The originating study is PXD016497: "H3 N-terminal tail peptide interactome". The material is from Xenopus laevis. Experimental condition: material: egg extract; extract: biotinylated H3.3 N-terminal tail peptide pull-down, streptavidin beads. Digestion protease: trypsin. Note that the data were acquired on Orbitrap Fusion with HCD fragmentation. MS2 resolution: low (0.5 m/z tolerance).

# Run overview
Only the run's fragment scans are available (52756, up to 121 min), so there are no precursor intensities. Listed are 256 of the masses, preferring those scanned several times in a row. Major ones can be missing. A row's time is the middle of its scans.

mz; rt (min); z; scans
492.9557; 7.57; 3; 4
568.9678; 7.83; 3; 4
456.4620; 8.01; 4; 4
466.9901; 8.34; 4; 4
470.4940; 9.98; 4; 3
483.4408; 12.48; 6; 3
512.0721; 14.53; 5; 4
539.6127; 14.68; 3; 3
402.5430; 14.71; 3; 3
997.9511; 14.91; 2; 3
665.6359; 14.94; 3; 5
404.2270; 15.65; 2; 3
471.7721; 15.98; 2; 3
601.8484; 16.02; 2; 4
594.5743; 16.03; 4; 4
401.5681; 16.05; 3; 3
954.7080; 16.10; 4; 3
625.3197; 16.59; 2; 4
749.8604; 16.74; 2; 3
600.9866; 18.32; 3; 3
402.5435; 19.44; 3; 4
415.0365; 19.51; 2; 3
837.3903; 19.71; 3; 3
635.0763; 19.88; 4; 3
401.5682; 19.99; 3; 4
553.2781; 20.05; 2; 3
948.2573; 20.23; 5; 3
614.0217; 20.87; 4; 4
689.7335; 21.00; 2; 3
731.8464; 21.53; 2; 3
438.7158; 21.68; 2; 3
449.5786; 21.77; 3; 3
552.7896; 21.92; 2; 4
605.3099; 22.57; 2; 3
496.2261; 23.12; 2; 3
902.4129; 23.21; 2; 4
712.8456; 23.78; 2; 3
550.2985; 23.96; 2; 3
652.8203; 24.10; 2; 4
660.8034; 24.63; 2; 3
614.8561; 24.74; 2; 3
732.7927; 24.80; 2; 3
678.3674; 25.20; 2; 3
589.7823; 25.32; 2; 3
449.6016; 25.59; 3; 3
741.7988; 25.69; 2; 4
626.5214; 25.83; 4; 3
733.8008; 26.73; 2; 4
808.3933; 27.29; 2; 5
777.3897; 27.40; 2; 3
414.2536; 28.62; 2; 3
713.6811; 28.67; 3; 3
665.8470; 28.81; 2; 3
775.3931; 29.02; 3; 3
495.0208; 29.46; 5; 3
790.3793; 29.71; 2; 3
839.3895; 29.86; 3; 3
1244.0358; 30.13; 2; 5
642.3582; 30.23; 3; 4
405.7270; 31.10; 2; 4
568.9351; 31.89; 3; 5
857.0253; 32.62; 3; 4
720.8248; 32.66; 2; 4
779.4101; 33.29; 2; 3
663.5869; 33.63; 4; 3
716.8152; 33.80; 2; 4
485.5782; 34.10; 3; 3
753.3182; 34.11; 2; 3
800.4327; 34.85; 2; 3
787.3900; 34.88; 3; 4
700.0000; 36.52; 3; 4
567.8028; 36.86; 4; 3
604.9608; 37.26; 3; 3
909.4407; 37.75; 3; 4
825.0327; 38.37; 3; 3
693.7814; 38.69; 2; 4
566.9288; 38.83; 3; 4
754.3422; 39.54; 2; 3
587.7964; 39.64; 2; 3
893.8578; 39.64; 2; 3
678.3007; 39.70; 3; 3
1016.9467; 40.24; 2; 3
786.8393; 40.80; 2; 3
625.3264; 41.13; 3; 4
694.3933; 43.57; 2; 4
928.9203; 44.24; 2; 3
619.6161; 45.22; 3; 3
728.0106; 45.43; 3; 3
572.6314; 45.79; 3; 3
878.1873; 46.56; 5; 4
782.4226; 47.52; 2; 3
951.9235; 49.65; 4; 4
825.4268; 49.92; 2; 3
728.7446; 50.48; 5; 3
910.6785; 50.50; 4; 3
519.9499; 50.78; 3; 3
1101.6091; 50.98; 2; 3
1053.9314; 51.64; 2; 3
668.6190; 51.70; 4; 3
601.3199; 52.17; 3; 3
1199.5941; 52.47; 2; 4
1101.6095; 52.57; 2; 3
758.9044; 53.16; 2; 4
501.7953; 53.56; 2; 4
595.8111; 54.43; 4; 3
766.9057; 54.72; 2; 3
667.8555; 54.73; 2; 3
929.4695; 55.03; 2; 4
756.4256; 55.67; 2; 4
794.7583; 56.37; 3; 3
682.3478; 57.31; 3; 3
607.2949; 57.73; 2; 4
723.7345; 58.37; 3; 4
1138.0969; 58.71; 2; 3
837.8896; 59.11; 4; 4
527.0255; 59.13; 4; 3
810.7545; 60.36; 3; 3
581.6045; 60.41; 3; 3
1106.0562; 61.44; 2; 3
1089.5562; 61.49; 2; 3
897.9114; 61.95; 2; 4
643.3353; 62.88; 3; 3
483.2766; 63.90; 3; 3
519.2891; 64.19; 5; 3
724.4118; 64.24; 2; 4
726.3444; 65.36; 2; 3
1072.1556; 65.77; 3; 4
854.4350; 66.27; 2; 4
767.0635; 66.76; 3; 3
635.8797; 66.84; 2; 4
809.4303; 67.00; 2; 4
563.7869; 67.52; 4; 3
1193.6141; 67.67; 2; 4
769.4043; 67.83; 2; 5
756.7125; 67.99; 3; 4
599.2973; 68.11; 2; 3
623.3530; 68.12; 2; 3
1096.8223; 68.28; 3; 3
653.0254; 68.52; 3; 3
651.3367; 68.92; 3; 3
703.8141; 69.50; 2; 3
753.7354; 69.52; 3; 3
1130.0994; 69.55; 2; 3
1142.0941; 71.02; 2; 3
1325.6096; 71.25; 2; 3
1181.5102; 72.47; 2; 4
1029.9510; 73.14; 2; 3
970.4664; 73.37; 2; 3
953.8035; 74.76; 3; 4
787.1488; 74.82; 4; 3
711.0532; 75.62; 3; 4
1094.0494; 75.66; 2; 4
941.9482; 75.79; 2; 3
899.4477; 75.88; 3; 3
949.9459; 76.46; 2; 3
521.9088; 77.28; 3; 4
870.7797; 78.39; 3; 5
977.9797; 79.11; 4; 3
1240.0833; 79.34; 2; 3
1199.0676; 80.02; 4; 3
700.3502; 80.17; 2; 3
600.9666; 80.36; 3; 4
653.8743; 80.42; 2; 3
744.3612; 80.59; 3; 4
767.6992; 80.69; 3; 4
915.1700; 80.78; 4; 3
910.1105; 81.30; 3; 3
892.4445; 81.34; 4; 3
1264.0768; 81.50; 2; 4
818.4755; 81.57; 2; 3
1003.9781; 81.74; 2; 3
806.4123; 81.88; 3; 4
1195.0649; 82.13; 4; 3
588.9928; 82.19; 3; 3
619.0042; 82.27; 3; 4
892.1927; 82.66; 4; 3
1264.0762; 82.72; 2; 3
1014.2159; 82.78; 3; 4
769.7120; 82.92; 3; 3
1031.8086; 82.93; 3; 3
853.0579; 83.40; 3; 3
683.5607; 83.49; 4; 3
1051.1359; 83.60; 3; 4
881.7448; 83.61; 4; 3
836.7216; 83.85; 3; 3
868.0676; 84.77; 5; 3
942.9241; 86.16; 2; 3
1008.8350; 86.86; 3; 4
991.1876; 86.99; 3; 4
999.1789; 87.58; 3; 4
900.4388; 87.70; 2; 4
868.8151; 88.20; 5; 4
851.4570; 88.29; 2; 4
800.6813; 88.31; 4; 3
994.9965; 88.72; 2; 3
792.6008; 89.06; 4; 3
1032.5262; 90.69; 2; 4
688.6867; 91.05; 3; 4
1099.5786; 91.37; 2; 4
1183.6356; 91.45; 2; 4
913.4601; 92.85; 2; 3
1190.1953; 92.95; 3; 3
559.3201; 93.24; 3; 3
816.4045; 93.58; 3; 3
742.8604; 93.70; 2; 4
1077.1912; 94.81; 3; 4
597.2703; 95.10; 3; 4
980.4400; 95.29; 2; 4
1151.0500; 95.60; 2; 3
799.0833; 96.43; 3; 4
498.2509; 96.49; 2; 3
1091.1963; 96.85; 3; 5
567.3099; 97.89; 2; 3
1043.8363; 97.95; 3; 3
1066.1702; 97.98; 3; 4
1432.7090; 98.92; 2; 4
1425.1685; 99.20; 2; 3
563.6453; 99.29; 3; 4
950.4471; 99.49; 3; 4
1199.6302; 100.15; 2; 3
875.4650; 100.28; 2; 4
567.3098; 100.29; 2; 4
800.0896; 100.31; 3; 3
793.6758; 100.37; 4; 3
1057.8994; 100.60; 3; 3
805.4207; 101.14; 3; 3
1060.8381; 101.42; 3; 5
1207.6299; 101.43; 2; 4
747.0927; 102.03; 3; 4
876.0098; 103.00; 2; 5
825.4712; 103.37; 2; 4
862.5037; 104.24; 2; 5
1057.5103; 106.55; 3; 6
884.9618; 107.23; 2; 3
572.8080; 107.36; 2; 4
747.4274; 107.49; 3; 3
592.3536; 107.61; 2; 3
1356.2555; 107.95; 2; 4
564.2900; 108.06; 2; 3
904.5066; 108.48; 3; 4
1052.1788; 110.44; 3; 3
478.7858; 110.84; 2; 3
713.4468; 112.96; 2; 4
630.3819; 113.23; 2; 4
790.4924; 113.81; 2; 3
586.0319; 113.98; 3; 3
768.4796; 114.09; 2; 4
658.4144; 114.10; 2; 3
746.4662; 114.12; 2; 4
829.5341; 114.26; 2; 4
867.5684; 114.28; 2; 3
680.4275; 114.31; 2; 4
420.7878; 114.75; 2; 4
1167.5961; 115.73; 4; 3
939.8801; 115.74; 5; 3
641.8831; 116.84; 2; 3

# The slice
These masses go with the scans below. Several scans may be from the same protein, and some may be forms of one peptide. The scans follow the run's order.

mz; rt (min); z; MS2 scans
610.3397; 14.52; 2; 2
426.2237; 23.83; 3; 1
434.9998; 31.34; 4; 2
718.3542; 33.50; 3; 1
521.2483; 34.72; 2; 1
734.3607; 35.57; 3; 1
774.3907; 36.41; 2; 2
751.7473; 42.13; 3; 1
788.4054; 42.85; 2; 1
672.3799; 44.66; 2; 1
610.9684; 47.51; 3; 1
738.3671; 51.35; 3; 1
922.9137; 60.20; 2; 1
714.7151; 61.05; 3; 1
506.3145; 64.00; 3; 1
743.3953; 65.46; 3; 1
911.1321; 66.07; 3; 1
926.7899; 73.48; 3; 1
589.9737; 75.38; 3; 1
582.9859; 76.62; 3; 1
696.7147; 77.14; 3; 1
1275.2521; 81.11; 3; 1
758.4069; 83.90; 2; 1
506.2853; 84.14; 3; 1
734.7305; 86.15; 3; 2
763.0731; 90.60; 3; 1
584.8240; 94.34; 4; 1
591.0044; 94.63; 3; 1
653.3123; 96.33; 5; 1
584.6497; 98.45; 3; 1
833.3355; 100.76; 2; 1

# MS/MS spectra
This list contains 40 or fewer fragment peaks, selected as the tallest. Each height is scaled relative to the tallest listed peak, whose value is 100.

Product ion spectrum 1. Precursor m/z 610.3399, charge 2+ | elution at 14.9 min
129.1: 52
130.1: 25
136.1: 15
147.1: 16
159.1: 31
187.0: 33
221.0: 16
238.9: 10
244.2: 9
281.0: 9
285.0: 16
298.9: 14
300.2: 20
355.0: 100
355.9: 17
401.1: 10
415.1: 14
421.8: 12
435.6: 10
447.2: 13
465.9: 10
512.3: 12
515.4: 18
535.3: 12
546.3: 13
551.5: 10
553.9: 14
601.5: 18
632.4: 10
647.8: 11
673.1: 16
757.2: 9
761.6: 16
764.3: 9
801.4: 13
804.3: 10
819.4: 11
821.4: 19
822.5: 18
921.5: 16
What each peak is: no ion series assigned
Proposed peptide: no peptide assigned

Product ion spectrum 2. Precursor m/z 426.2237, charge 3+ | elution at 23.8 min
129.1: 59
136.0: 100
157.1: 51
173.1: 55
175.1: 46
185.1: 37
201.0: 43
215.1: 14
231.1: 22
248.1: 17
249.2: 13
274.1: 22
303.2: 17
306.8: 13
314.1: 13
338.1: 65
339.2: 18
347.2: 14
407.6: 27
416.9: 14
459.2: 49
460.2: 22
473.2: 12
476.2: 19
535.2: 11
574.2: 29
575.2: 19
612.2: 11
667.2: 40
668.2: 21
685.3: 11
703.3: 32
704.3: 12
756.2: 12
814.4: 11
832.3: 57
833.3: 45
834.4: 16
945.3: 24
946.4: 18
What each peak is: y1+ at 175.1 | y2+ at 303.2 | y4+ at 459.2 | y7+ at 832.3 | y7++ at 416.9 | y8+ at 945.3 | y8++ at 473.2 | y7-H2O+ at 814.4 | y7-H2O++ at 407.6 | b3-H2O+ at 314.1 | b5+ or y5+ at 574.2 | b6-H2O+ or y6-H2O+ at 685.3 | y6+ or b6+ at 703.3 | y8+ isotope at 946.4
Proposed peptide: MSLIEEDGVKR
ID confidence: 99%
Source protein: Alpha-1,4 glucan phosphorylase (XELAEV_18041207mg, A0A974H5A8)

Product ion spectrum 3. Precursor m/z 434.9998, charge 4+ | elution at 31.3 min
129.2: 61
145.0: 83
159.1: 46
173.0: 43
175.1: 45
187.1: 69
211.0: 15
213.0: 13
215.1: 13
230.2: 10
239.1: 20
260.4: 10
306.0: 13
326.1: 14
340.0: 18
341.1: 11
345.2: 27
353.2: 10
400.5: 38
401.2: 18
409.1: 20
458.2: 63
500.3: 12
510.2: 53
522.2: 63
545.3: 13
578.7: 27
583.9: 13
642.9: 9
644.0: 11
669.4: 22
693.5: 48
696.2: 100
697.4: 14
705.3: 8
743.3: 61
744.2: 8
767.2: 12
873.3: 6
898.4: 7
What each peak is: y1+ at 175.1 | y3+ at 345.2 | y3++ at 173.0 | y7++ at 400.5 | y8++ at 458.2 | y8+++ at 306.0 | y9++ at 522.2 | y10++ at 578.7 | y11++ at 642.9 | y12++ at 693.5 | y13+++ at 500.3 | b2+ at 239.1 | y8-NH3+ at 898.4 | a2+ at 211.0
Proposed peptide: HTITQIKDAIRDGLR
ID confidence: 99%
Source protein: T-complex protein 1 subunit zeta (cct6a.L, A0A1L8HG76)

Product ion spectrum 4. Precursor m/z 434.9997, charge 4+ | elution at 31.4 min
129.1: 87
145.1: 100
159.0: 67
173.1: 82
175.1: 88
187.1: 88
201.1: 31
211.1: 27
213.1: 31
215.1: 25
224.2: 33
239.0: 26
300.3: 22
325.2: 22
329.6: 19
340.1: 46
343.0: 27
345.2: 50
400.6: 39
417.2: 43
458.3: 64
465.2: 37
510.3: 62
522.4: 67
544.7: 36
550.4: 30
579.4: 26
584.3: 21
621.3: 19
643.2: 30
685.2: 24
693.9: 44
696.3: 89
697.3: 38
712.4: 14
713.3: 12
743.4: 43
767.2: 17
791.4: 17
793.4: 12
The same precursor as scan 3 and at about the same time. Shared peaks include that scan's b2+, y1+, y3+, y7++, y8++, y9++, y11++ and y12++.
What each peak is: y1+ at 175.1 | y3+ at 345.2 | y7++ at 400.6 | y8++ at 458.3 | y9++ at 522.4 | y11++ at 643.2 | y12++ at 693.9 | b2+ at 239.0 | b12+++ at 465.2 | y6-NH3+ at 712.4 | a2+ at 211.1
Proposed peptide: HTITQIKDAIRDGLR
ID confidence: 99%
Source protein: T-complex protein 1 subunit zeta (cct6a.L, A0A1L8HG76)

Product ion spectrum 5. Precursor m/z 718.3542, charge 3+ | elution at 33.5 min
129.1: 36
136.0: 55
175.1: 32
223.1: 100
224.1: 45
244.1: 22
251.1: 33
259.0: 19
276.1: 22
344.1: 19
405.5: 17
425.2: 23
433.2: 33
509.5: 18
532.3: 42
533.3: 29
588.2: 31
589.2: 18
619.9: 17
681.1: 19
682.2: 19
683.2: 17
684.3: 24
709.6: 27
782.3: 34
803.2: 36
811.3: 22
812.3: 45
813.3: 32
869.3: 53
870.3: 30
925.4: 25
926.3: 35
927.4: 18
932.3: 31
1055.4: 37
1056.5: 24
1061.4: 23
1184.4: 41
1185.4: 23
What each peak is: y5+ at 433.2 | y6+ at 532.3 | y8+ at 782.3 | y9+ at 869.3 | b7+ at 681.1 | b9++ at 405.5 | b17++ at 811.3 | y1-H2O+ at 129.1 | imm. Y at 136.0 | y9+ isotope at 870.3
Proposed peptide: GPARPSDGATSSSLSSYVSAAGK
ID confidence: 90%
Source protein: Protein CDV3 homolog (XELAEV_18031133mg, A0A974HFC7)

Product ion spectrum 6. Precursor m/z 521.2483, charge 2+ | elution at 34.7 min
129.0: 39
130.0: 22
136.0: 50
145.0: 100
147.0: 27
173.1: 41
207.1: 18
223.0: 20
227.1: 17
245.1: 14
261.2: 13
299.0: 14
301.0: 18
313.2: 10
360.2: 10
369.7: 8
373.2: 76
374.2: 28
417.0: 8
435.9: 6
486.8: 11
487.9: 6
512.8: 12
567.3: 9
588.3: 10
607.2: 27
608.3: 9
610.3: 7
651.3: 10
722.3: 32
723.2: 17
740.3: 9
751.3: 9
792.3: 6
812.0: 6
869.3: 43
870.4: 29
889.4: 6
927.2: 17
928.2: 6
What each peak is: y1+ at 147.0 | y3+ at 373.2 | y5+ at 607.2 | y6+ at 722.3 | y7+ at 869.3 | b2+ at 173.1 | y1-H2O+ at 129.0 | b4-H2O+ at 417.0 | a2+ at 145.0 | y3+ isotope at 374.2 | y5+ isotope at 608.3 | y6+ isotope at 723.2 | y7+ isotope at 870.4
Proposed peptide: TAFDSFPEK
ID confidence: 99%
Source protein: Alpha-1,4 glucan phosphorylase (XELAEV_18041207mg, A0A974H5A8)

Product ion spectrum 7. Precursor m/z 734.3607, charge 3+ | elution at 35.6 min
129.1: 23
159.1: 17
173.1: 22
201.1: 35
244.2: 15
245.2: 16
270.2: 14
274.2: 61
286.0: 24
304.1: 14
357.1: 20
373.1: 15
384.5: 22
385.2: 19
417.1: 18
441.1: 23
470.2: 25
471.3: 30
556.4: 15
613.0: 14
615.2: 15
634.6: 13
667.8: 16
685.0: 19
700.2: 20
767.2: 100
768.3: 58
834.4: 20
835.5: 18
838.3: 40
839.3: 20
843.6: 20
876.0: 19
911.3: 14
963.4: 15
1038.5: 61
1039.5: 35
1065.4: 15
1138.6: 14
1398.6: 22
What each peak is: y2+ at 274.2 | y7+ at 767.2 | y7++ at 384.5 | y8+ at 838.3 | y10+ at 1038.5 | y14+ at 1398.6 | y14++ at 700.2 | y17++ at 843.6 | y20+++ at 667.8 | b2+ at 201.1 | b4+ at 417.1 | y17-H2O++ at 834.4 | a2+ at 173.1 | y12++ or y5+ at 613.0 | y7+ isotope at 768.3 | y8+ isotope at 839.3 | y10+ isotope at 1039.5
Proposed peptide: ISDTVSAESSSVSLAPGHSDVR
ID confidence: 90%
Source protein: Mitotic-spindle organizing protein 2B isoform X1 (LOC108717216, A0A8J1L360)

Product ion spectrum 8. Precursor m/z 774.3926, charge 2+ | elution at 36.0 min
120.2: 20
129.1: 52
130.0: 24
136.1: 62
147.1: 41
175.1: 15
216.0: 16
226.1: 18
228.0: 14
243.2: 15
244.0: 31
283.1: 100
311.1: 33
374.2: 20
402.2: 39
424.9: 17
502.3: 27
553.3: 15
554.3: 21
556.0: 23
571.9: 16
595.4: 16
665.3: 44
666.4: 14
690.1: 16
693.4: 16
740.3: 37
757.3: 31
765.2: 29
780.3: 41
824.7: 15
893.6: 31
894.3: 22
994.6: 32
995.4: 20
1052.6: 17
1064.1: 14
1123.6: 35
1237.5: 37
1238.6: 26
What each peak is: y1+ at 147.1 | y3+ at 374.2 | y4+ at 502.3 | y5+ at 665.3 | y6+ at 780.3 | y7+ at 893.6 | y8+ at 994.6 | y9+ at 1123.6 | y10+ at 1237.5 | b2+ at 311.1 | b3+ at 424.9 | b4+ at 554.3 | y1-H2O+ at 129.1 | y2-NH3+ at 243.2 | y9-H2O++ at 553.3 | a2+ at 283.1 | p-H2O++ at 765.2 | imm. Y at 136.1 | y5+ isotope at 666.4 | y10+ isotope at 1238.6
Proposed peptide: FYNETIDYKNLK
ID confidence: 99%
Source protein: Cytochrome c oxidase subunit NDUFA4 (ndufa4.S, Q641S0)

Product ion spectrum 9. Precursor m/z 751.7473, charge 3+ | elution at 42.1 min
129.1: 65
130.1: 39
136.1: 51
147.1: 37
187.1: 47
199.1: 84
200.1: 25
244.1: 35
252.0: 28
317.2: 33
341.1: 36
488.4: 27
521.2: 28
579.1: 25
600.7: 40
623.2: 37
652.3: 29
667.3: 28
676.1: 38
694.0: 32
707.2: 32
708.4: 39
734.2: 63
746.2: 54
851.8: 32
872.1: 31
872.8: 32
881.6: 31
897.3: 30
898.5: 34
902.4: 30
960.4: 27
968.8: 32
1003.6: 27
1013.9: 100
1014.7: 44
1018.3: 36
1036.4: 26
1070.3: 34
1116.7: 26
What each peak is: y1+ at 147.1 | y3+ at 317.2 | y7+ at 746.2 | y9+ at 902.4 | y11+ at 1116.7 | y19++ at 1013.9 | y20++ at 1070.3 | b3+ at 341.1 | b12++ at 676.1 | b18++ at 968.8 | y1-H2O+ at 129.1 | b9-H2O+ at 1003.6 | a2+ at 199.1
Proposed peptide: ILNAVRPEKDVDGVTDVNLGK as its M+1 isotope
ID confidence: 90%
Source protein: Monofunctional C1-tetrahydrofolate synthase, mitochondrial (mthfd1l.L, A0A974CUW0)

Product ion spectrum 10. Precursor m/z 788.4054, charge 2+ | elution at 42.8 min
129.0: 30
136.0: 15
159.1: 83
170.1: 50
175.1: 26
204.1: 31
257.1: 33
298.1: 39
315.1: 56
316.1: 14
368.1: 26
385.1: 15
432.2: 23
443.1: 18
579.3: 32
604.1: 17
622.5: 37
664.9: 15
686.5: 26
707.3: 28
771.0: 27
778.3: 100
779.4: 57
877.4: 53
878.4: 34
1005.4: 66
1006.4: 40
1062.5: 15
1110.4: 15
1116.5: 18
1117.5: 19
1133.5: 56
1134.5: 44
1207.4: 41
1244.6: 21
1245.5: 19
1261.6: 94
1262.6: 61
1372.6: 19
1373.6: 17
What each peak is: y1+ at 175.1 | y4+ at 432.2 | y5+ at 579.3 | y6+ at 707.3 | y7+ at 778.3 | y8+ at 877.4 | y9+ at 1005.4 | y10+ at 1133.5 | y11+ at 1261.6 | b2+ at 315.1 | b3+ at 443.1 | y2-NH3+ at 257.1 | y11-NH3+ at 1244.6 | y12-NH3+ at 1372.6 | y12-H2O++ at 686.5 | b2-NH3+ at 298.1 | y10-NH3+ or a9+ at 1116.5 | y8+ isotope at 878.4 | y9+ isotope at 1006.4 | y10+ isotope at 1134.5 | y11-NH3+ isotope at 1245.5 | y11+ isotope at 1262.6 | y12-NH3+ isotope at 1373.6
Proposed peptide: WQQQQVAQFSAVR
ID confidence: 99%
Source protein: Gem-associated protein 2 (gemin2, O42260)

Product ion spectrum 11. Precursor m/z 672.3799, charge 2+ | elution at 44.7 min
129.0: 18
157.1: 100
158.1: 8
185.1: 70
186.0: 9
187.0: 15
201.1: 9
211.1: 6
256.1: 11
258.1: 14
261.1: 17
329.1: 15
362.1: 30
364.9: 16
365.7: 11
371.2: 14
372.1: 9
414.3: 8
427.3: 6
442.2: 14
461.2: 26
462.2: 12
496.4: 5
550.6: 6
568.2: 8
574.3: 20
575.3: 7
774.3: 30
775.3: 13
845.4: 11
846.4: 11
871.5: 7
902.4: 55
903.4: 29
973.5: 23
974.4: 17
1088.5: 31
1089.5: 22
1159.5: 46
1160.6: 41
What each peak is: y3+ at 261.1 | y4+ at 362.1 | y5+ at 461.2 | y6+ at 574.3 | y8+ at 774.3 | y9+ at 845.4 | y10+ at 902.4 | y11+ at 973.5 | y12+ at 1088.5 | y13+ at 1159.5 | b2+ at 185.1 | b3+ at 256.1 | b4+ at 371.2 | b5+ at 442.2 | y1-H2O+ at 129.0 | y2-NH3+ at 187.0 | a2+ at 157.1 | y9-H2O++ or a5+ at 414.3 | y6+ isotope at 575.3 | y8+ isotope at 775.3 | y10+ isotope at 903.4 | y11+ isotope at 974.4 | y12+ isotope at 1089.5 | y13+ isotope at 1160.6
Proposed peptide: AIADAGATVIVTGGK
ID confidence: 99%
Source protein: T-complex protein 1 subunit theta (cct8.L, Q7ZTL5)

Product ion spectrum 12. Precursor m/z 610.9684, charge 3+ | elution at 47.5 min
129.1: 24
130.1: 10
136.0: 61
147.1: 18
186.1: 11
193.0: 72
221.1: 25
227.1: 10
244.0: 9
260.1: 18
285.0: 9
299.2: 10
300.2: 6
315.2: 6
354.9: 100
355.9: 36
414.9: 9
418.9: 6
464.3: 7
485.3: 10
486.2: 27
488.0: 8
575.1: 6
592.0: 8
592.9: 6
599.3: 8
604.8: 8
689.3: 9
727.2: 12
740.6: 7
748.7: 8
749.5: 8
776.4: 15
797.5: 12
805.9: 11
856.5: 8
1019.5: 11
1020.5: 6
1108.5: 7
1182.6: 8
What each peak is: y1+ at 147.1 | y2+ at 260.1 | y4+ at 486.2 | y4++ at 244.0 | y5+ at 599.3 | y6+ at 727.2 | y7+ at 856.5 | y8+ at 1019.5 | y9+ at 1182.6 | y12++ at 748.7 | y13++ at 805.9 | b2+ at 221.1 | b8++ at 488.0 | y1-H2O+ at 129.1 | a2+ at 193.0 | imm. Y at 136.0 | y8+ isotope at 1020.5
Proposed peptide: GYNANEYYEKLPELK
ID confidence: 99%
Source protein: Alpha-1,4 glucan phosphorylase (XELAEV_18041207mg, A0A974H5A8)

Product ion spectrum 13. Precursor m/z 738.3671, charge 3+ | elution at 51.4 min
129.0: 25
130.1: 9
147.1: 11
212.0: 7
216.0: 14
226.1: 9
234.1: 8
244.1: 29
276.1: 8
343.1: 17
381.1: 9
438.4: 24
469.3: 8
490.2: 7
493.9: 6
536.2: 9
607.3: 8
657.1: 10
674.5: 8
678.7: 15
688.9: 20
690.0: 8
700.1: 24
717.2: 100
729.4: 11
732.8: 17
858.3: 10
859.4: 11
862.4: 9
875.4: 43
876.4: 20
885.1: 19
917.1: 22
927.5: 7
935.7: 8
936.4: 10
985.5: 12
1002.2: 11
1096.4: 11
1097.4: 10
What each peak is: y1+ at 147.1 | y4+ at 536.2 | y7+ at 875.4 | y7++ at 438.4 | y14++ at 862.4 | y15++ at 936.4 | y16++ at 985.5 | b2+ at 244.1 | b3+ at 343.1 | b4+ at 490.2 | b9+ at 1096.4 | y1-H2O+ at 129.0 | y7-NH3+ at 858.3 | a2+ at 216.0 | y7+ isotope at 876.4 | b9+ isotope at 1097.4
Proposed peptide: NEVFKDFSELEPNKFQNK
ID confidence: 90%
Source protein: a variant or close relative of Alpha-1,4 glucan phosphorylase (XELAEV_18041207mg, A0A974H5A8)

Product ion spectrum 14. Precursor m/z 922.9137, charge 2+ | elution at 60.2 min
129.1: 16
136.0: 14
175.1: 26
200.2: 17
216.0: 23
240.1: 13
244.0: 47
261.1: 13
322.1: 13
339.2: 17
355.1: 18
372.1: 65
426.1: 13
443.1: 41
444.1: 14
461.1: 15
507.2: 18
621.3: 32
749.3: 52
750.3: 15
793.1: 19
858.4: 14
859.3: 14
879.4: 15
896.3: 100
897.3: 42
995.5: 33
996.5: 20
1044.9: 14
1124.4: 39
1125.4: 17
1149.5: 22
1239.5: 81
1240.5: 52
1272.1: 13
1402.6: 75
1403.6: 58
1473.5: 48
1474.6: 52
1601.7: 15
What each peak is: y1+ at 175.1 | y2+ at 322.1 | y4+ at 507.2 | y5+ at 621.3 | y6+ at 749.3 | y7+ at 896.3 | y8+ at 995.5 | y9+ at 1124.4 | y10+ at 1239.5 | y11+ at 1402.6 | y12+ at 1473.5 | y13+ at 1601.7 | b2+ at 244.0 | b3+ at 372.1 | b4+ at 443.1 | y7-NH3+ at 879.4 | b3-NH3+ at 355.1 | b4-NH3+ at 426.1 | a2+ at 216.0 | imm. Y at 136.0 | b4+ isotope at 444.1 | y6+ isotope at 750.3 | y7+ isotope at 897.3 | y8+ isotope at 996.5 | y9+ isotope at 1125.4 | y10+ isotope at 1240.5 | y11+ isotope at 1403.6 | y12+ isotope at 1474.6
Proposed peptide: NEQAYDEVFQNANFR
ID confidence: 99%
Source protein: Replication protein A 70 kDa DNA-binding subunit (rpa1, Q01588)

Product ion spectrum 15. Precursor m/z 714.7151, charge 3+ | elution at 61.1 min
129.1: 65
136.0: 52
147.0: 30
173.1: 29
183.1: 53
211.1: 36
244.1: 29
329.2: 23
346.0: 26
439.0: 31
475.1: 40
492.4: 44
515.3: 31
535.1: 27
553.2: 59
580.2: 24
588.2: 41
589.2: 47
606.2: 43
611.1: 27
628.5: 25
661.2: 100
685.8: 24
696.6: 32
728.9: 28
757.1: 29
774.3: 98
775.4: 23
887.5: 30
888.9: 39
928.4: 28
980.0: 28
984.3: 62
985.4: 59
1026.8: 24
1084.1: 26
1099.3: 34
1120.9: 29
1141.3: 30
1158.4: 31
What each peak is: y1+ at 147.0 | y3+ at 346.0 | y4+ at 475.1 | y5+ at 661.2 | y6+ at 774.3 | y8+ at 984.3 | y9+ at 1099.3 | b5+ at 606.2 | b11+ at 1158.4 | b11++ at 580.2 | y1-H2O+ at 129.1 | y3-NH3+ at 329.2 | y6-NH3+ at 757.1 | b5-H2O+ at 588.2 | b5-NH3+ at 589.2 | b4+ or y8++ at 492.4 | y11++ or b12++ at 628.5 | y7+ or b8+ at 887.5 | y6+ isotope at 775.4
Proposed peptide: QLIHNPPSGVDPIIWEQAK
ID confidence: 99%
Source protein: a variant or close relative of 54 kDa nucleoporin (nup54.S, A0A8J1LKZ2)

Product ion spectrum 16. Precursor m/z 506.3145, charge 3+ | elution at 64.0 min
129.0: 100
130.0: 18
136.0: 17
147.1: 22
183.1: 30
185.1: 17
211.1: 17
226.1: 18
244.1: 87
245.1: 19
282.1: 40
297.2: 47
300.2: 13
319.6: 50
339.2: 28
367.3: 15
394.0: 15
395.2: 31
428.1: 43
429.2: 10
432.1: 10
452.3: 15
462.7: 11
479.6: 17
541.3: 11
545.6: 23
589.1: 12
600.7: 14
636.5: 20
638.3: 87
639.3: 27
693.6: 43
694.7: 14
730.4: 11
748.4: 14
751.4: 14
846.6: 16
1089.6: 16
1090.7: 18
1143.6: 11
What each peak is: y1+ at 147.1 | y2+ at 244.1 | y5+ at 541.3 | y6+ at 638.3 | y7+ at 751.4 | y13++ at 693.6 | y13+++ at 462.7 | b3+ at 300.2 | b4+ at 428.1 | y1-H2O+ at 129.0 | y2-H2O+ at 226.1 | y3-H2O+ at 339.2 | b2-H2O+ at 211.1 | b3-H2O+ at 282.1 | b7-H2O+ at 748.4 | b11-NH3+ at 1143.6 | y6++ or b6++ at 319.6 | y10++ or b10++ at 545.6 | b10+ or y10+ at 1089.6 | b4+ isotope at 429.2 | y6+ isotope at 639.3
Proposed peptide: MPAQPLKIPIALPK
ID confidence: 99%
Source protein: Ubinuclein-2 (ubn2.L, A0A974D4G4)

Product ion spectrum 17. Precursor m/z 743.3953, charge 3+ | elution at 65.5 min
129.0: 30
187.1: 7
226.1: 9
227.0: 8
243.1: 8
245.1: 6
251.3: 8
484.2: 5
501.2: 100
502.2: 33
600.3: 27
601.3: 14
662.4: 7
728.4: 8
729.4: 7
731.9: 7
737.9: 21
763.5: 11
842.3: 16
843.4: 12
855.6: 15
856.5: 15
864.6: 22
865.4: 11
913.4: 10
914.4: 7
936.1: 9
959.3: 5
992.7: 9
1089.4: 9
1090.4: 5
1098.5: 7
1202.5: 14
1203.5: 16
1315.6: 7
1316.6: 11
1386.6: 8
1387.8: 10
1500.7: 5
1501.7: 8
What each peak is: y5+ at 501.2 | y5++ at 251.3 | y6+ at 600.3 | y7+ at 728.4 | y8+ at 842.3 | y9+ at 913.4 | y17++ at 936.1 | y18++ at 992.7 | b2+ at 245.1 | b9+ at 1089.4 | b10+ at 1202.5 | b11+ at 1315.6 | b12+ at 1386.6 | b13+ at 1500.7 | b15++ at 864.6 | y5-NH3+ at 484.2 | b15-H2O++ at 855.6 | y5+ isotope at 502.2 | y6+ isotope at 601.3 | y9+ isotope at 914.4 | b9+ isotope at 1090.4
Proposed peptide: EDLTEVRDMLLANKVPASAR
ID confidence: 99%
Source protein: 60S acidic ribosomal protein P0 (rplp0.L, A0A974E0X9)

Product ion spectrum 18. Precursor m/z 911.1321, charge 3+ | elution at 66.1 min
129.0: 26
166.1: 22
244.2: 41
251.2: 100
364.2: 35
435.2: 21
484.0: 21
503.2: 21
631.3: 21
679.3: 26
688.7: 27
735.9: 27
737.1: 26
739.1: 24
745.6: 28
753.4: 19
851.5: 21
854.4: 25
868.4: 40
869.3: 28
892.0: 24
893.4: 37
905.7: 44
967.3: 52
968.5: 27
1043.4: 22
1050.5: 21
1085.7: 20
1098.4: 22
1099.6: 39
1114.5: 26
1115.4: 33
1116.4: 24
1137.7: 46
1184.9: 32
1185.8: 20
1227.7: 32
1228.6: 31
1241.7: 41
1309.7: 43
What each peak is: y7+ at 868.4 | y9+ at 1114.5 | y10+ at 1227.7 | y20++ at 1184.9 | y22++ at 1309.7 | b2+ at 251.2 | b3+ at 364.2 | b4+ at 435.2 | b12++ at 688.7 | y1-H2O+ at 129.0 | y11++ or b12-H2O++ at 679.3 | y7+ isotope at 869.3 | y10+ isotope at 1228.6
Proposed peptide: LHIAQDINQDNLELFVNSYNSRK
ID confidence: 90%
Source protein: Protein NDRG3 (ndrg3, Q6GQL1)

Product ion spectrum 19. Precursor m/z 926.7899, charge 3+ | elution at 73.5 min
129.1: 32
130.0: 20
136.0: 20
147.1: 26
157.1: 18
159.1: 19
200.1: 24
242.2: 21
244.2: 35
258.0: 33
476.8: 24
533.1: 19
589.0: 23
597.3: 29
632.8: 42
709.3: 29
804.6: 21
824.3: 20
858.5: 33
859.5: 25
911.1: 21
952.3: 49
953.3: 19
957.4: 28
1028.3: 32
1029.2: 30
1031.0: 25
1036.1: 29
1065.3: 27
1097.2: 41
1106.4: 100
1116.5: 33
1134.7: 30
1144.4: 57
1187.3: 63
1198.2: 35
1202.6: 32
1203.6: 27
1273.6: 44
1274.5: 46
What each peak is: y1+ at 147.1 | y2+ at 244.2 | y8+ at 858.5 | y9+ at 957.4 | y10+ at 1028.3 | y12+ at 1202.6 | y13+ at 1273.6 | b6+ at 709.3 | b8+ at 952.3 | b8++ at 476.8 | b9+ at 1065.3 | b9++ at 533.1 | b10++ at 597.3 | b11++ at 632.8 | y1-H2O+ at 129.1 | b21-H2O++ at 1116.5 | b8+ isotope at 953.3 | y12+ isotope at 1203.6
Proposed peptide: NHQDDVNELQAQIASSAVTVEVDAPK
ID confidence: 90%
Source protein: Keratin, type I cytoskeletal 18-A (krt18-a, P08802) (or a close relative)

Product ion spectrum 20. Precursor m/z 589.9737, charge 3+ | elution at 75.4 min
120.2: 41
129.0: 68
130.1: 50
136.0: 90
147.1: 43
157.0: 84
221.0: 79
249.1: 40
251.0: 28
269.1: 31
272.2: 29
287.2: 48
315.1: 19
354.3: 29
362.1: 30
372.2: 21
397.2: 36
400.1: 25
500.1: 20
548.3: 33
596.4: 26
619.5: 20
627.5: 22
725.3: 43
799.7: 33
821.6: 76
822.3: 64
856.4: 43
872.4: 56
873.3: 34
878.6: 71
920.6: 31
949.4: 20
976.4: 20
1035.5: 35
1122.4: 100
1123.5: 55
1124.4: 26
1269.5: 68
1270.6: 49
What each peak is: y1+ at 147.1 | y3+ at 397.2 | y5+ at 596.4 | y6+ at 725.3 | y7+ at 872.4 | y8+ at 1035.5 | y9+ at 1122.4 | y10+ at 1269.5 | b2+ at 157.0 | b4+ at 315.1 | y6-H2O++ at 354.3 | a2+ or y1-H2O+ at 129.0 | imm. F at 120.2 | imm. Y at 136.0 | y7+ isotope at 873.3 | y9+ isotope at 1123.5 | y10+ isotope at 1270.6
Proposed peptide: VGASALFSYFEQAHIK
ID confidence: 99%
Source protein: 54 kDa nucleoporin (nup54.S, A0A8J1LKZ2)

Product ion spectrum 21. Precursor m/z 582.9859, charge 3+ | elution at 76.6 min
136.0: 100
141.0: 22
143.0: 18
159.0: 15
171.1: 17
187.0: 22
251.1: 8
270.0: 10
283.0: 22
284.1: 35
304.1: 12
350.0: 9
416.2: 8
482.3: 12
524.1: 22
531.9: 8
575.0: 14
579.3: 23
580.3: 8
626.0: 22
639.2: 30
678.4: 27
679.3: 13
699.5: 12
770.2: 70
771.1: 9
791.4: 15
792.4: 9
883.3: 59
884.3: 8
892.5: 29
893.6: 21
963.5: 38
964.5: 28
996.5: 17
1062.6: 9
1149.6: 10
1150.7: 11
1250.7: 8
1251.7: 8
What each peak is: y3+ at 416.2 | y4+ at 579.3 | y5+ at 678.4 | y6+ at 791.4 | y7+ at 892.5 | y8+ at 963.5 | y8++ at 482.3 | y9+ at 1062.6 | y9++ at 531.9 | y10+ at 1149.6 | y11+ at 1250.7 | y11++ at 626.0 | y12++ at 699.5 | b2+ at 187.0 | b3+ at 350.0 | a2+ at 159.0 | imm. Y at 136.0 | y4+ isotope at 580.3 | y5+ isotope at 679.3 | y6+ isotope at 792.4 | y7+ isotope at 893.6 | y8+ isotope at 964.5
Proposed peptide: ADYFTSVATIVYLRK
ID confidence: 99%
Source protein: Replication protein A 70 kDa DNA-binding subunit (rpa1, Q01588)

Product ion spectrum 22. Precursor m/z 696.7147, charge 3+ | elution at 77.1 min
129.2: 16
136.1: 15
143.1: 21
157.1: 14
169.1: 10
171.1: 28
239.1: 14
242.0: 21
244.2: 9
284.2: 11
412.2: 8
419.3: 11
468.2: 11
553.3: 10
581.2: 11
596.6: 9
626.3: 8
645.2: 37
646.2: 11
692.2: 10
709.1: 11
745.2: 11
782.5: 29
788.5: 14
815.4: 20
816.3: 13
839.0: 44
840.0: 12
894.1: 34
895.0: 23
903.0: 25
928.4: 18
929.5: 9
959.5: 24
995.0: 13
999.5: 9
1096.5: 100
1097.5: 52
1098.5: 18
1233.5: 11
What each peak is: y3+ at 419.3 | y5+ at 645.2 | y7+ at 815.4 | y8+ at 928.4 | y9+ at 999.5 | y10+ at 1096.5 | y11+ at 1233.5 | y14++ at 782.5 | y15++ at 839.0 | y16++ at 903.0 | y17++ at 959.5 | y18++ at 995.0 | b2+ at 171.1 | b3+ at 284.2 | b4+ at 412.2 | b11++ at 581.2 | y1-H2O+ at 157.1 | y16-H2O++ at 894.1 | a2+ at 143.1 | y5+ isotope at 646.2 | y7+ isotope at 816.3 | y8+ isotope at 929.5 | y10+ isotope at 1097.5
Proposed peptide: VAIQLNDTHPALGIPELMR
ID confidence: 99%
Source protein: Alpha-1,4 glucan phosphorylase (XELAEV_18041207mg, A0A974H5A8)

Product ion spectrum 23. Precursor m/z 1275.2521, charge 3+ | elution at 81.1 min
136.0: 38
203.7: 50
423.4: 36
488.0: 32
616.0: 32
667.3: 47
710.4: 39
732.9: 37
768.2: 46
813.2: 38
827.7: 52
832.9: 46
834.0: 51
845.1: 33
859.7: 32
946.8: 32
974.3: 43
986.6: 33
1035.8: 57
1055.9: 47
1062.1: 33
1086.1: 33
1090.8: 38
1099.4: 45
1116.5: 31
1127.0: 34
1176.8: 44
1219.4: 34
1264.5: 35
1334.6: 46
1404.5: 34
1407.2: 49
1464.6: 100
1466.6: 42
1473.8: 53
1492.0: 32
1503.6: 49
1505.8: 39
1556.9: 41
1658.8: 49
What each peak is: no ion series assigned
Proposed peptide: not identified

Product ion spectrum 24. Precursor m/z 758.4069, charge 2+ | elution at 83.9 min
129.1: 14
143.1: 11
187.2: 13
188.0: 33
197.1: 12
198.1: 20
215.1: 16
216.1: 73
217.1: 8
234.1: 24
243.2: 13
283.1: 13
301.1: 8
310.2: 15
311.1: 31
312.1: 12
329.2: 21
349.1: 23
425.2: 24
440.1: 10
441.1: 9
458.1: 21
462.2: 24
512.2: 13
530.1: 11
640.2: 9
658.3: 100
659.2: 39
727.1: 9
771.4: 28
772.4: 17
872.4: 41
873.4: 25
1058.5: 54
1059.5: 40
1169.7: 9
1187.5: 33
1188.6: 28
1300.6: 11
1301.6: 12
What each peak is: y2+ at 234.1 | y3+ at 349.1 | y4+ at 462.2 | y6+ at 658.3 | y7+ at 771.4 | y8+ at 872.4 | y9+ at 1058.5 | y10+ at 1187.5 | y11+ at 1300.6 | b2+ at 216.1 | b3+ at 329.2 | b4+ at 458.1 | y1-H2O+ at 129.1 | y6-H2O+ at 640.2 | b2-H2O+ at 198.1 | b3-H2O+ at 311.1 | b4-H2O+ at 440.1 | a2+ at 188.0 | a3+ at 301.1 | y6+ isotope at 659.2 | y7+ isotope at 772.4 | y8+ isotope at 873.4 | y9+ isotope at 1059.5 | y10+ isotope at 1188.6
Proposed peptide: NTLEWTLPVIDSK
ID confidence: 99%
Source protein: Coatomer subunit delta (XELAEV_18035401mg, A0A974HCE7)

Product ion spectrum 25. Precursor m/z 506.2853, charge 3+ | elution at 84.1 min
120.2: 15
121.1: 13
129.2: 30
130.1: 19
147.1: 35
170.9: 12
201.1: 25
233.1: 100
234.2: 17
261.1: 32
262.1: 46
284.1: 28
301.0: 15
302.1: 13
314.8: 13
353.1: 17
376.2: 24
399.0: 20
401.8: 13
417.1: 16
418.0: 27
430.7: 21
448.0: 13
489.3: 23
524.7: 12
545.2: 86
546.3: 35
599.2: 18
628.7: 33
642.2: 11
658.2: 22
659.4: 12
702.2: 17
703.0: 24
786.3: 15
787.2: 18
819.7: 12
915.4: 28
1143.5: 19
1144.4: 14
What each peak is: y1+ at 147.1 | y2+ at 262.1 | y4+ at 545.2 | y5+ at 658.2 | y6+ at 786.3 | y7+ at 915.4 | y9+ at 1143.5 | y11++ at 702.2 | b2+ at 261.1 | b4+ at 489.3 | b7++ at 430.7 | a2+ at 233.1 | y10++ or b10++ at 628.7 | y4+ isotope at 546.3 | y9+ isotope at 1144.4
Proposed peptide: IFLDIEKLPWDK
ID confidence: 99%
Source protein: a variant or close relative of Alpha-1,4 glucan phosphorylase (XELAEV_18041207mg, A0A974H5A8)

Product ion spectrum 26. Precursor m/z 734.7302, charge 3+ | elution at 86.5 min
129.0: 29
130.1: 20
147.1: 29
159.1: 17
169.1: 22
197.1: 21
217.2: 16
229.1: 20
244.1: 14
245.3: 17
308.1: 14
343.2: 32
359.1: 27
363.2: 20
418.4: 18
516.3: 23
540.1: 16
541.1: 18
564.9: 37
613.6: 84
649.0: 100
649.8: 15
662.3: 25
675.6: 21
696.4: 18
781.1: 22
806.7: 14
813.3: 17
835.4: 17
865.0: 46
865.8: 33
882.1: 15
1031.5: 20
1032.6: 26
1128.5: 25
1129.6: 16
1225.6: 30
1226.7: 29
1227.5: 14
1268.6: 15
What each peak is: y1+ at 147.1 | y6+ at 835.4 | y6++ at 418.4 | y8+ at 1031.5 | y8++ at 516.3 | y9+ at 1128.5 | y9++ at 564.9 | y10+ at 1225.6 | y10++ at 613.6 | y14++ at 813.3 | y17+++ at 662.3 | b12+ at 1268.6 | y1-H2O+ at 129.0 | b13-H2O++ at 675.6 | b16-H2O++ at 882.1 | y9+ isotope at 1129.6 | y10+ isotope at 1226.7
Proposed peptide: FAPFNSVITPPPVHYLQFK
ID confidence: 90%
Source protein: N-alpha-acetyltransferase 35, NatC auxiliary subunit (naa35.L, A0A974I4J2)

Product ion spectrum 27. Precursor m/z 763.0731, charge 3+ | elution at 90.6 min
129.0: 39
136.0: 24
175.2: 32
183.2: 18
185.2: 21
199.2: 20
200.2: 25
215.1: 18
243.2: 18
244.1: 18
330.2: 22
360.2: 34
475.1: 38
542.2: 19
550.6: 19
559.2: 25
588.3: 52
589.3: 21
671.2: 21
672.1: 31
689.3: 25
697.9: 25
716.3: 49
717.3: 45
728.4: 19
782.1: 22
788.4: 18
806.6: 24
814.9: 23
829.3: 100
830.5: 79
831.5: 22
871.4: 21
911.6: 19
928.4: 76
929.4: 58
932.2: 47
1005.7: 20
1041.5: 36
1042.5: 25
What each peak is: y1+ at 175.2 | y3+ at 360.2 | y4+ at 475.1 | y5+ at 588.3 | y6+ at 716.3 | y7+ at 829.3 | y8+ at 928.4 | y9+ at 1041.5 | b6+ at 689.3 | b7+ at 788.4 | b10-H2O++ at 550.6 | b12-H2O++ or b6-H2O+ at 671.2 | y5+ isotope at 589.3 | y8+ isotope at 929.4 | y9+ isotope at 1042.5
Proposed peptide: QVFNSIVENSQLVLQIDNAR
ID confidence: 99%
Source protein: Keratin, type I cytoskeletal 18-A (krt18-a, P08802) (or a close relative)

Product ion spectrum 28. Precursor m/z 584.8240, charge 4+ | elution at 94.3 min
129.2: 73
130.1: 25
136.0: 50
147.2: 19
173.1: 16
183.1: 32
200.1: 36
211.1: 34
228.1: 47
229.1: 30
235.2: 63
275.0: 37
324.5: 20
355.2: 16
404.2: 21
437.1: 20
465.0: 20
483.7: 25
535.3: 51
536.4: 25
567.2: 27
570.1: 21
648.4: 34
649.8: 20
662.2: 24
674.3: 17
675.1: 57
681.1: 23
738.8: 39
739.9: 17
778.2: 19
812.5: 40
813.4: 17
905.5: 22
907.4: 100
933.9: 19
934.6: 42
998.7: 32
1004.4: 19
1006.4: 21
What each peak is: y1+ at 147.2 | y2+ at 275.0 | y4+ at 535.3 | y5+ at 648.4 | y11++ at 674.3 | y12++ at 738.8 | y13++ at 812.5 | y15++ at 933.9 | y16++ at 998.7 | b2+ at 228.1 | b5-NH3+ at 567.2 | a2+ at 200.1 | y4+ isotope at 536.4
Proposed peptide: LNLENEFESLKEELIFLKK
ID confidence: 99%
Source protein: Keratin, type I cytoskeletal 18-A (krt18-a, P08802) (or a close relative)

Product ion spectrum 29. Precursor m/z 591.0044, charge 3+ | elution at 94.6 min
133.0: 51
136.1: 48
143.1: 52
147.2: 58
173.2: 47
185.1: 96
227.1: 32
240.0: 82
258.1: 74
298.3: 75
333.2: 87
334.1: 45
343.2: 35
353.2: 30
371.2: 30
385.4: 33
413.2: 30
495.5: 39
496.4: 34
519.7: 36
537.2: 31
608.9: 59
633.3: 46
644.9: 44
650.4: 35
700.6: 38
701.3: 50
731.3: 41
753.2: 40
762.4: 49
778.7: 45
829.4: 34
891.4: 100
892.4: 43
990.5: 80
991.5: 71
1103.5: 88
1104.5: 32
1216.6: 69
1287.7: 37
What each peak is: y1+ at 147.2 | y2+ at 333.2 | y5+ at 633.3 | y6+ at 762.4 | y7+ at 891.4 | y8+ at 990.5 | y9+ at 1103.5 | y10+ at 1216.6 | y10++ at 608.9 | y11+ at 1287.7 | y11++ at 644.9 | y12++ at 701.3 | y15++ at 829.4 | b3+ at 258.1 | b4+ at 371.2 | b4-H2O+ at 353.2 | b7-H2O+ at 650.4 | a2+ at 143.1 | y7+ isotope at 892.4 | y9+ isotope at 1104.5
Proposed peptide: LGSLIALLVEEGKDWK
ID confidence: 99%
Source protein: Dihydrolipoamide acetyltransferase component of pyruvate dehydrogenase complex (XELAEV_18024502mg, A0A974HL21)

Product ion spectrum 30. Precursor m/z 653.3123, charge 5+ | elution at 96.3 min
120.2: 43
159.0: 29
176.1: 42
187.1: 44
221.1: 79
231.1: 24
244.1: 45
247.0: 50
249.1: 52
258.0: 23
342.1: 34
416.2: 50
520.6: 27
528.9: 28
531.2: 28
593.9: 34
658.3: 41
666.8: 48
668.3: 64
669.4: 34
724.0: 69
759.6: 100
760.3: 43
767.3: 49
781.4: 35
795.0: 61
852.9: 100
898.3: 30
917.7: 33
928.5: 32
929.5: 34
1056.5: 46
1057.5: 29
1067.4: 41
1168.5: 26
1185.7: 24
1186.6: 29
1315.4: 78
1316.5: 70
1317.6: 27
What each peak is: y3+ at 416.2 | y4+ at 531.2 | y5+ at 668.3 | y6+ at 781.4 | y7+ at 928.5 | y8+ at 1056.5 | y8++ at 528.9 | y9+ at 1185.7 | y10++ at 666.8 | y11++ at 724.0 | y12++ at 759.6 | y13++ at 795.0 | y15++ at 917.7 | y24+++ at 929.5 | b2+ at 249.1 | b12+ at 1315.4 | b12++ at 658.3 | b2-H2O+ at 231.1 | a2+ at 221.1 | b21++ or y9-NH3+ at 1168.5 | y5+ isotope at 669.4 | y8+ isotope at 1057.5 | b12+ isotope at 1316.5
Proposed peptide: FTLDCTHPVEDGIMDAANFEQFLHDRIK
ID confidence: 99%
Source protein: Large ribosomal subunit protein eL22 (rpl22, P50886)

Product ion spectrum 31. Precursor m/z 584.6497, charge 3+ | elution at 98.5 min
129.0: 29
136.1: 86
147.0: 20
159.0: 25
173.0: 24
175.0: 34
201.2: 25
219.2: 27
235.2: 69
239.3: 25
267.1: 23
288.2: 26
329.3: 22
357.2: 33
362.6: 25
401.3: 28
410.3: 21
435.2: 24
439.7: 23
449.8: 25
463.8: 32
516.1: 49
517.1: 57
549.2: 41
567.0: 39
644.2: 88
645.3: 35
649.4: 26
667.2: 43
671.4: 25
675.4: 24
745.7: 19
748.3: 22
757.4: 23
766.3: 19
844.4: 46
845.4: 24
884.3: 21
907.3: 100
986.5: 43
What each peak is: y1+ at 175.0 | y2+ at 288.2 | y3+ at 401.3 | y3++ at 201.2 | y4+ at 516.1 | y5+ at 644.2 | y6+ at 757.4 | y7+ at 844.4 | y9+ at 986.5 | b5+ at 667.2 | b6+ at 766.3 | b5-H2O+ at 649.4 | b7-H2O++ at 410.3 | b6-H2O+ or y13++ at 748.3 | imm. Y at 136.1 | y5+ isotope at 645.3 | y7+ isotope at 845.4
Proposed peptide: QEYFVVAASLQDIIR
ID confidence: 99%
Source protein: Alpha-1,4 glucan phosphorylase (XELAEV_18041207mg, A0A974H5A8)

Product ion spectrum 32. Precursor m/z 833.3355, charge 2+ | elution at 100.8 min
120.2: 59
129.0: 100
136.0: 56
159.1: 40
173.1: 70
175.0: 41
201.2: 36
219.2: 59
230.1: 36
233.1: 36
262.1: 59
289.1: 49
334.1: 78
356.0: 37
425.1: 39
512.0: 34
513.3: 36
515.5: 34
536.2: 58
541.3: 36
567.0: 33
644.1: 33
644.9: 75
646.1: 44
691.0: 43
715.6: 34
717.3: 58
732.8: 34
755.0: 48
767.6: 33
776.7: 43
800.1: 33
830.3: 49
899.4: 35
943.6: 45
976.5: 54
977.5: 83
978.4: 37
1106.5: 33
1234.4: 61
What each peak is: no ion series assigned
Proposed peptide: unidentified

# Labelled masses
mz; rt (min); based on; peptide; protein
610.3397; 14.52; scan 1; no label; -
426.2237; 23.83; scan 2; MSLIEEDGVKR; Alpha-1,4 glucan phosphorylase (A0A974H5A8)
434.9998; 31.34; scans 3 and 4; HTITQIKDAIRDGLR; cct6a.L
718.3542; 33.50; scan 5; GPARPSDGATSSSLSSYVSAAGK; Protein CDV3 homolog (A0A974HFC7)
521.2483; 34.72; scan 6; TAFDSFPEK; Alpha-1,4 glucan phosphorylase (A0A974H5A8)
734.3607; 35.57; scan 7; ISDTVSAESSSVSLAPGHSDVR; Mitotic-spindle organizing protein 2B isoform X1 (A0A8J1L360)
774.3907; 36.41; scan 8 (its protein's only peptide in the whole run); FYNETIDYKNLK; ndufa4.S (rests on one peptide)
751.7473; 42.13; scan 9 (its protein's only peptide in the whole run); ILNAVRPEKDVDGVTDVNLGK as its M+1 isotope; mthfd1l.L (rests on one peptide)
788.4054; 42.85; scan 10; WQQQQVAQFSAVR; gemin2
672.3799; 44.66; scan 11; AIADAGATVIVTGGK; cct8.L
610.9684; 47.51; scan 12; GYNANEYYEKLPELK; Alpha-1,4 glucan phosphorylase (A0A974H5A8)
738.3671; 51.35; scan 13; NEVFKDFSELEPNKFQNK; a variant or close relative of Alpha-1,4 glucan phosphorylase (A0A974H5A8)
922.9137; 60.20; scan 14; NEQAYDEVFQNANFR; rpa1
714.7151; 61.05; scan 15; QLIHNPPSGVDPIIWEQAK; a variant or close relative of nup54.S
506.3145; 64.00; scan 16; MPAQPLKIPIALPK; ubn2.L
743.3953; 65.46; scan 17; EDLTEVRDMLLANKVPASAR; rplp0.L
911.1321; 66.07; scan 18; LHIAQDINQDNLELFVNSYNSRK; ndrg3
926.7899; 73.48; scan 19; NHQDDVNELQAQIASSAVTVEVDAPK; krt18-a (or a close relative)
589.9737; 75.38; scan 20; VGASALFSYFEQAHIK; nup54.S
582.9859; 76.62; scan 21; ADYFTSVATIVYLRK; rpa1
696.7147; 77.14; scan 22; VAIQLNDTHPALGIPELMR; Alpha-1,4 glucan phosphorylase (A0A974H5A8)
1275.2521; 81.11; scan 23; no label; -
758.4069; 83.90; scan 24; NTLEWTLPVIDSK; Coatomer subunit delta (A0A974HCE7)
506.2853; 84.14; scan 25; IFLDIEKLPWDK; a variant or close relative of Alpha-1,4 glucan phosphorylase (A0A974H5A8)
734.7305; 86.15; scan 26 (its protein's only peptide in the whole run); FAPFNSVITPPPVHYLQFK; naa35.L (rests on one peptide)
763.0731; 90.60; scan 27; QVFNSIVENSQLVLQIDNAR; krt18-a (or a close relative)
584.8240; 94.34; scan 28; LNLENEFESLKEELIFLKK; krt18-a (or a close relative)
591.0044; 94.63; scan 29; LGSLIALLVEEGKDWK; Dihydrolipoamide acetyltransferase component of pyruvate dehydrogenase complex (A0A974HL21)
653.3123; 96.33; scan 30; FTLDCTHPVEDGIMDAANFEQFLHDRIK; rpl22
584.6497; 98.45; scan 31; QEYFVVAASLQDIIR; Alpha-1,4 glucan phosphorylase (A0A974H5A8)
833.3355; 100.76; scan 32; no label; -

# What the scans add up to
- Scans 2, 6, 12, 13, 22, 25 and 31: 7 peptides of Alpha-1,4 glucan phosphorylase (XELAEV_18041207mg, A0A974H5A8) or of its close relatives.
- Scans 14 and 21: 2 peptides of Replication protein A 70 kDa DNA-binding subunit (rpa1, Q01588). These scans cover residues 450-464 and 545-559 of its 609 residues.
- Scans 15 and 20: 2 peptides of 54 kDa nucleoporin (nup54.S, A0A8J1LKZ2) or of its close relatives.
- Scans 19, 27 and 28: 3 peptides of Keratin, type I cytoskeletal 18-A (krt18-a, P08802). These scans cover residues 137-156 and 195-239 of its 428 residues.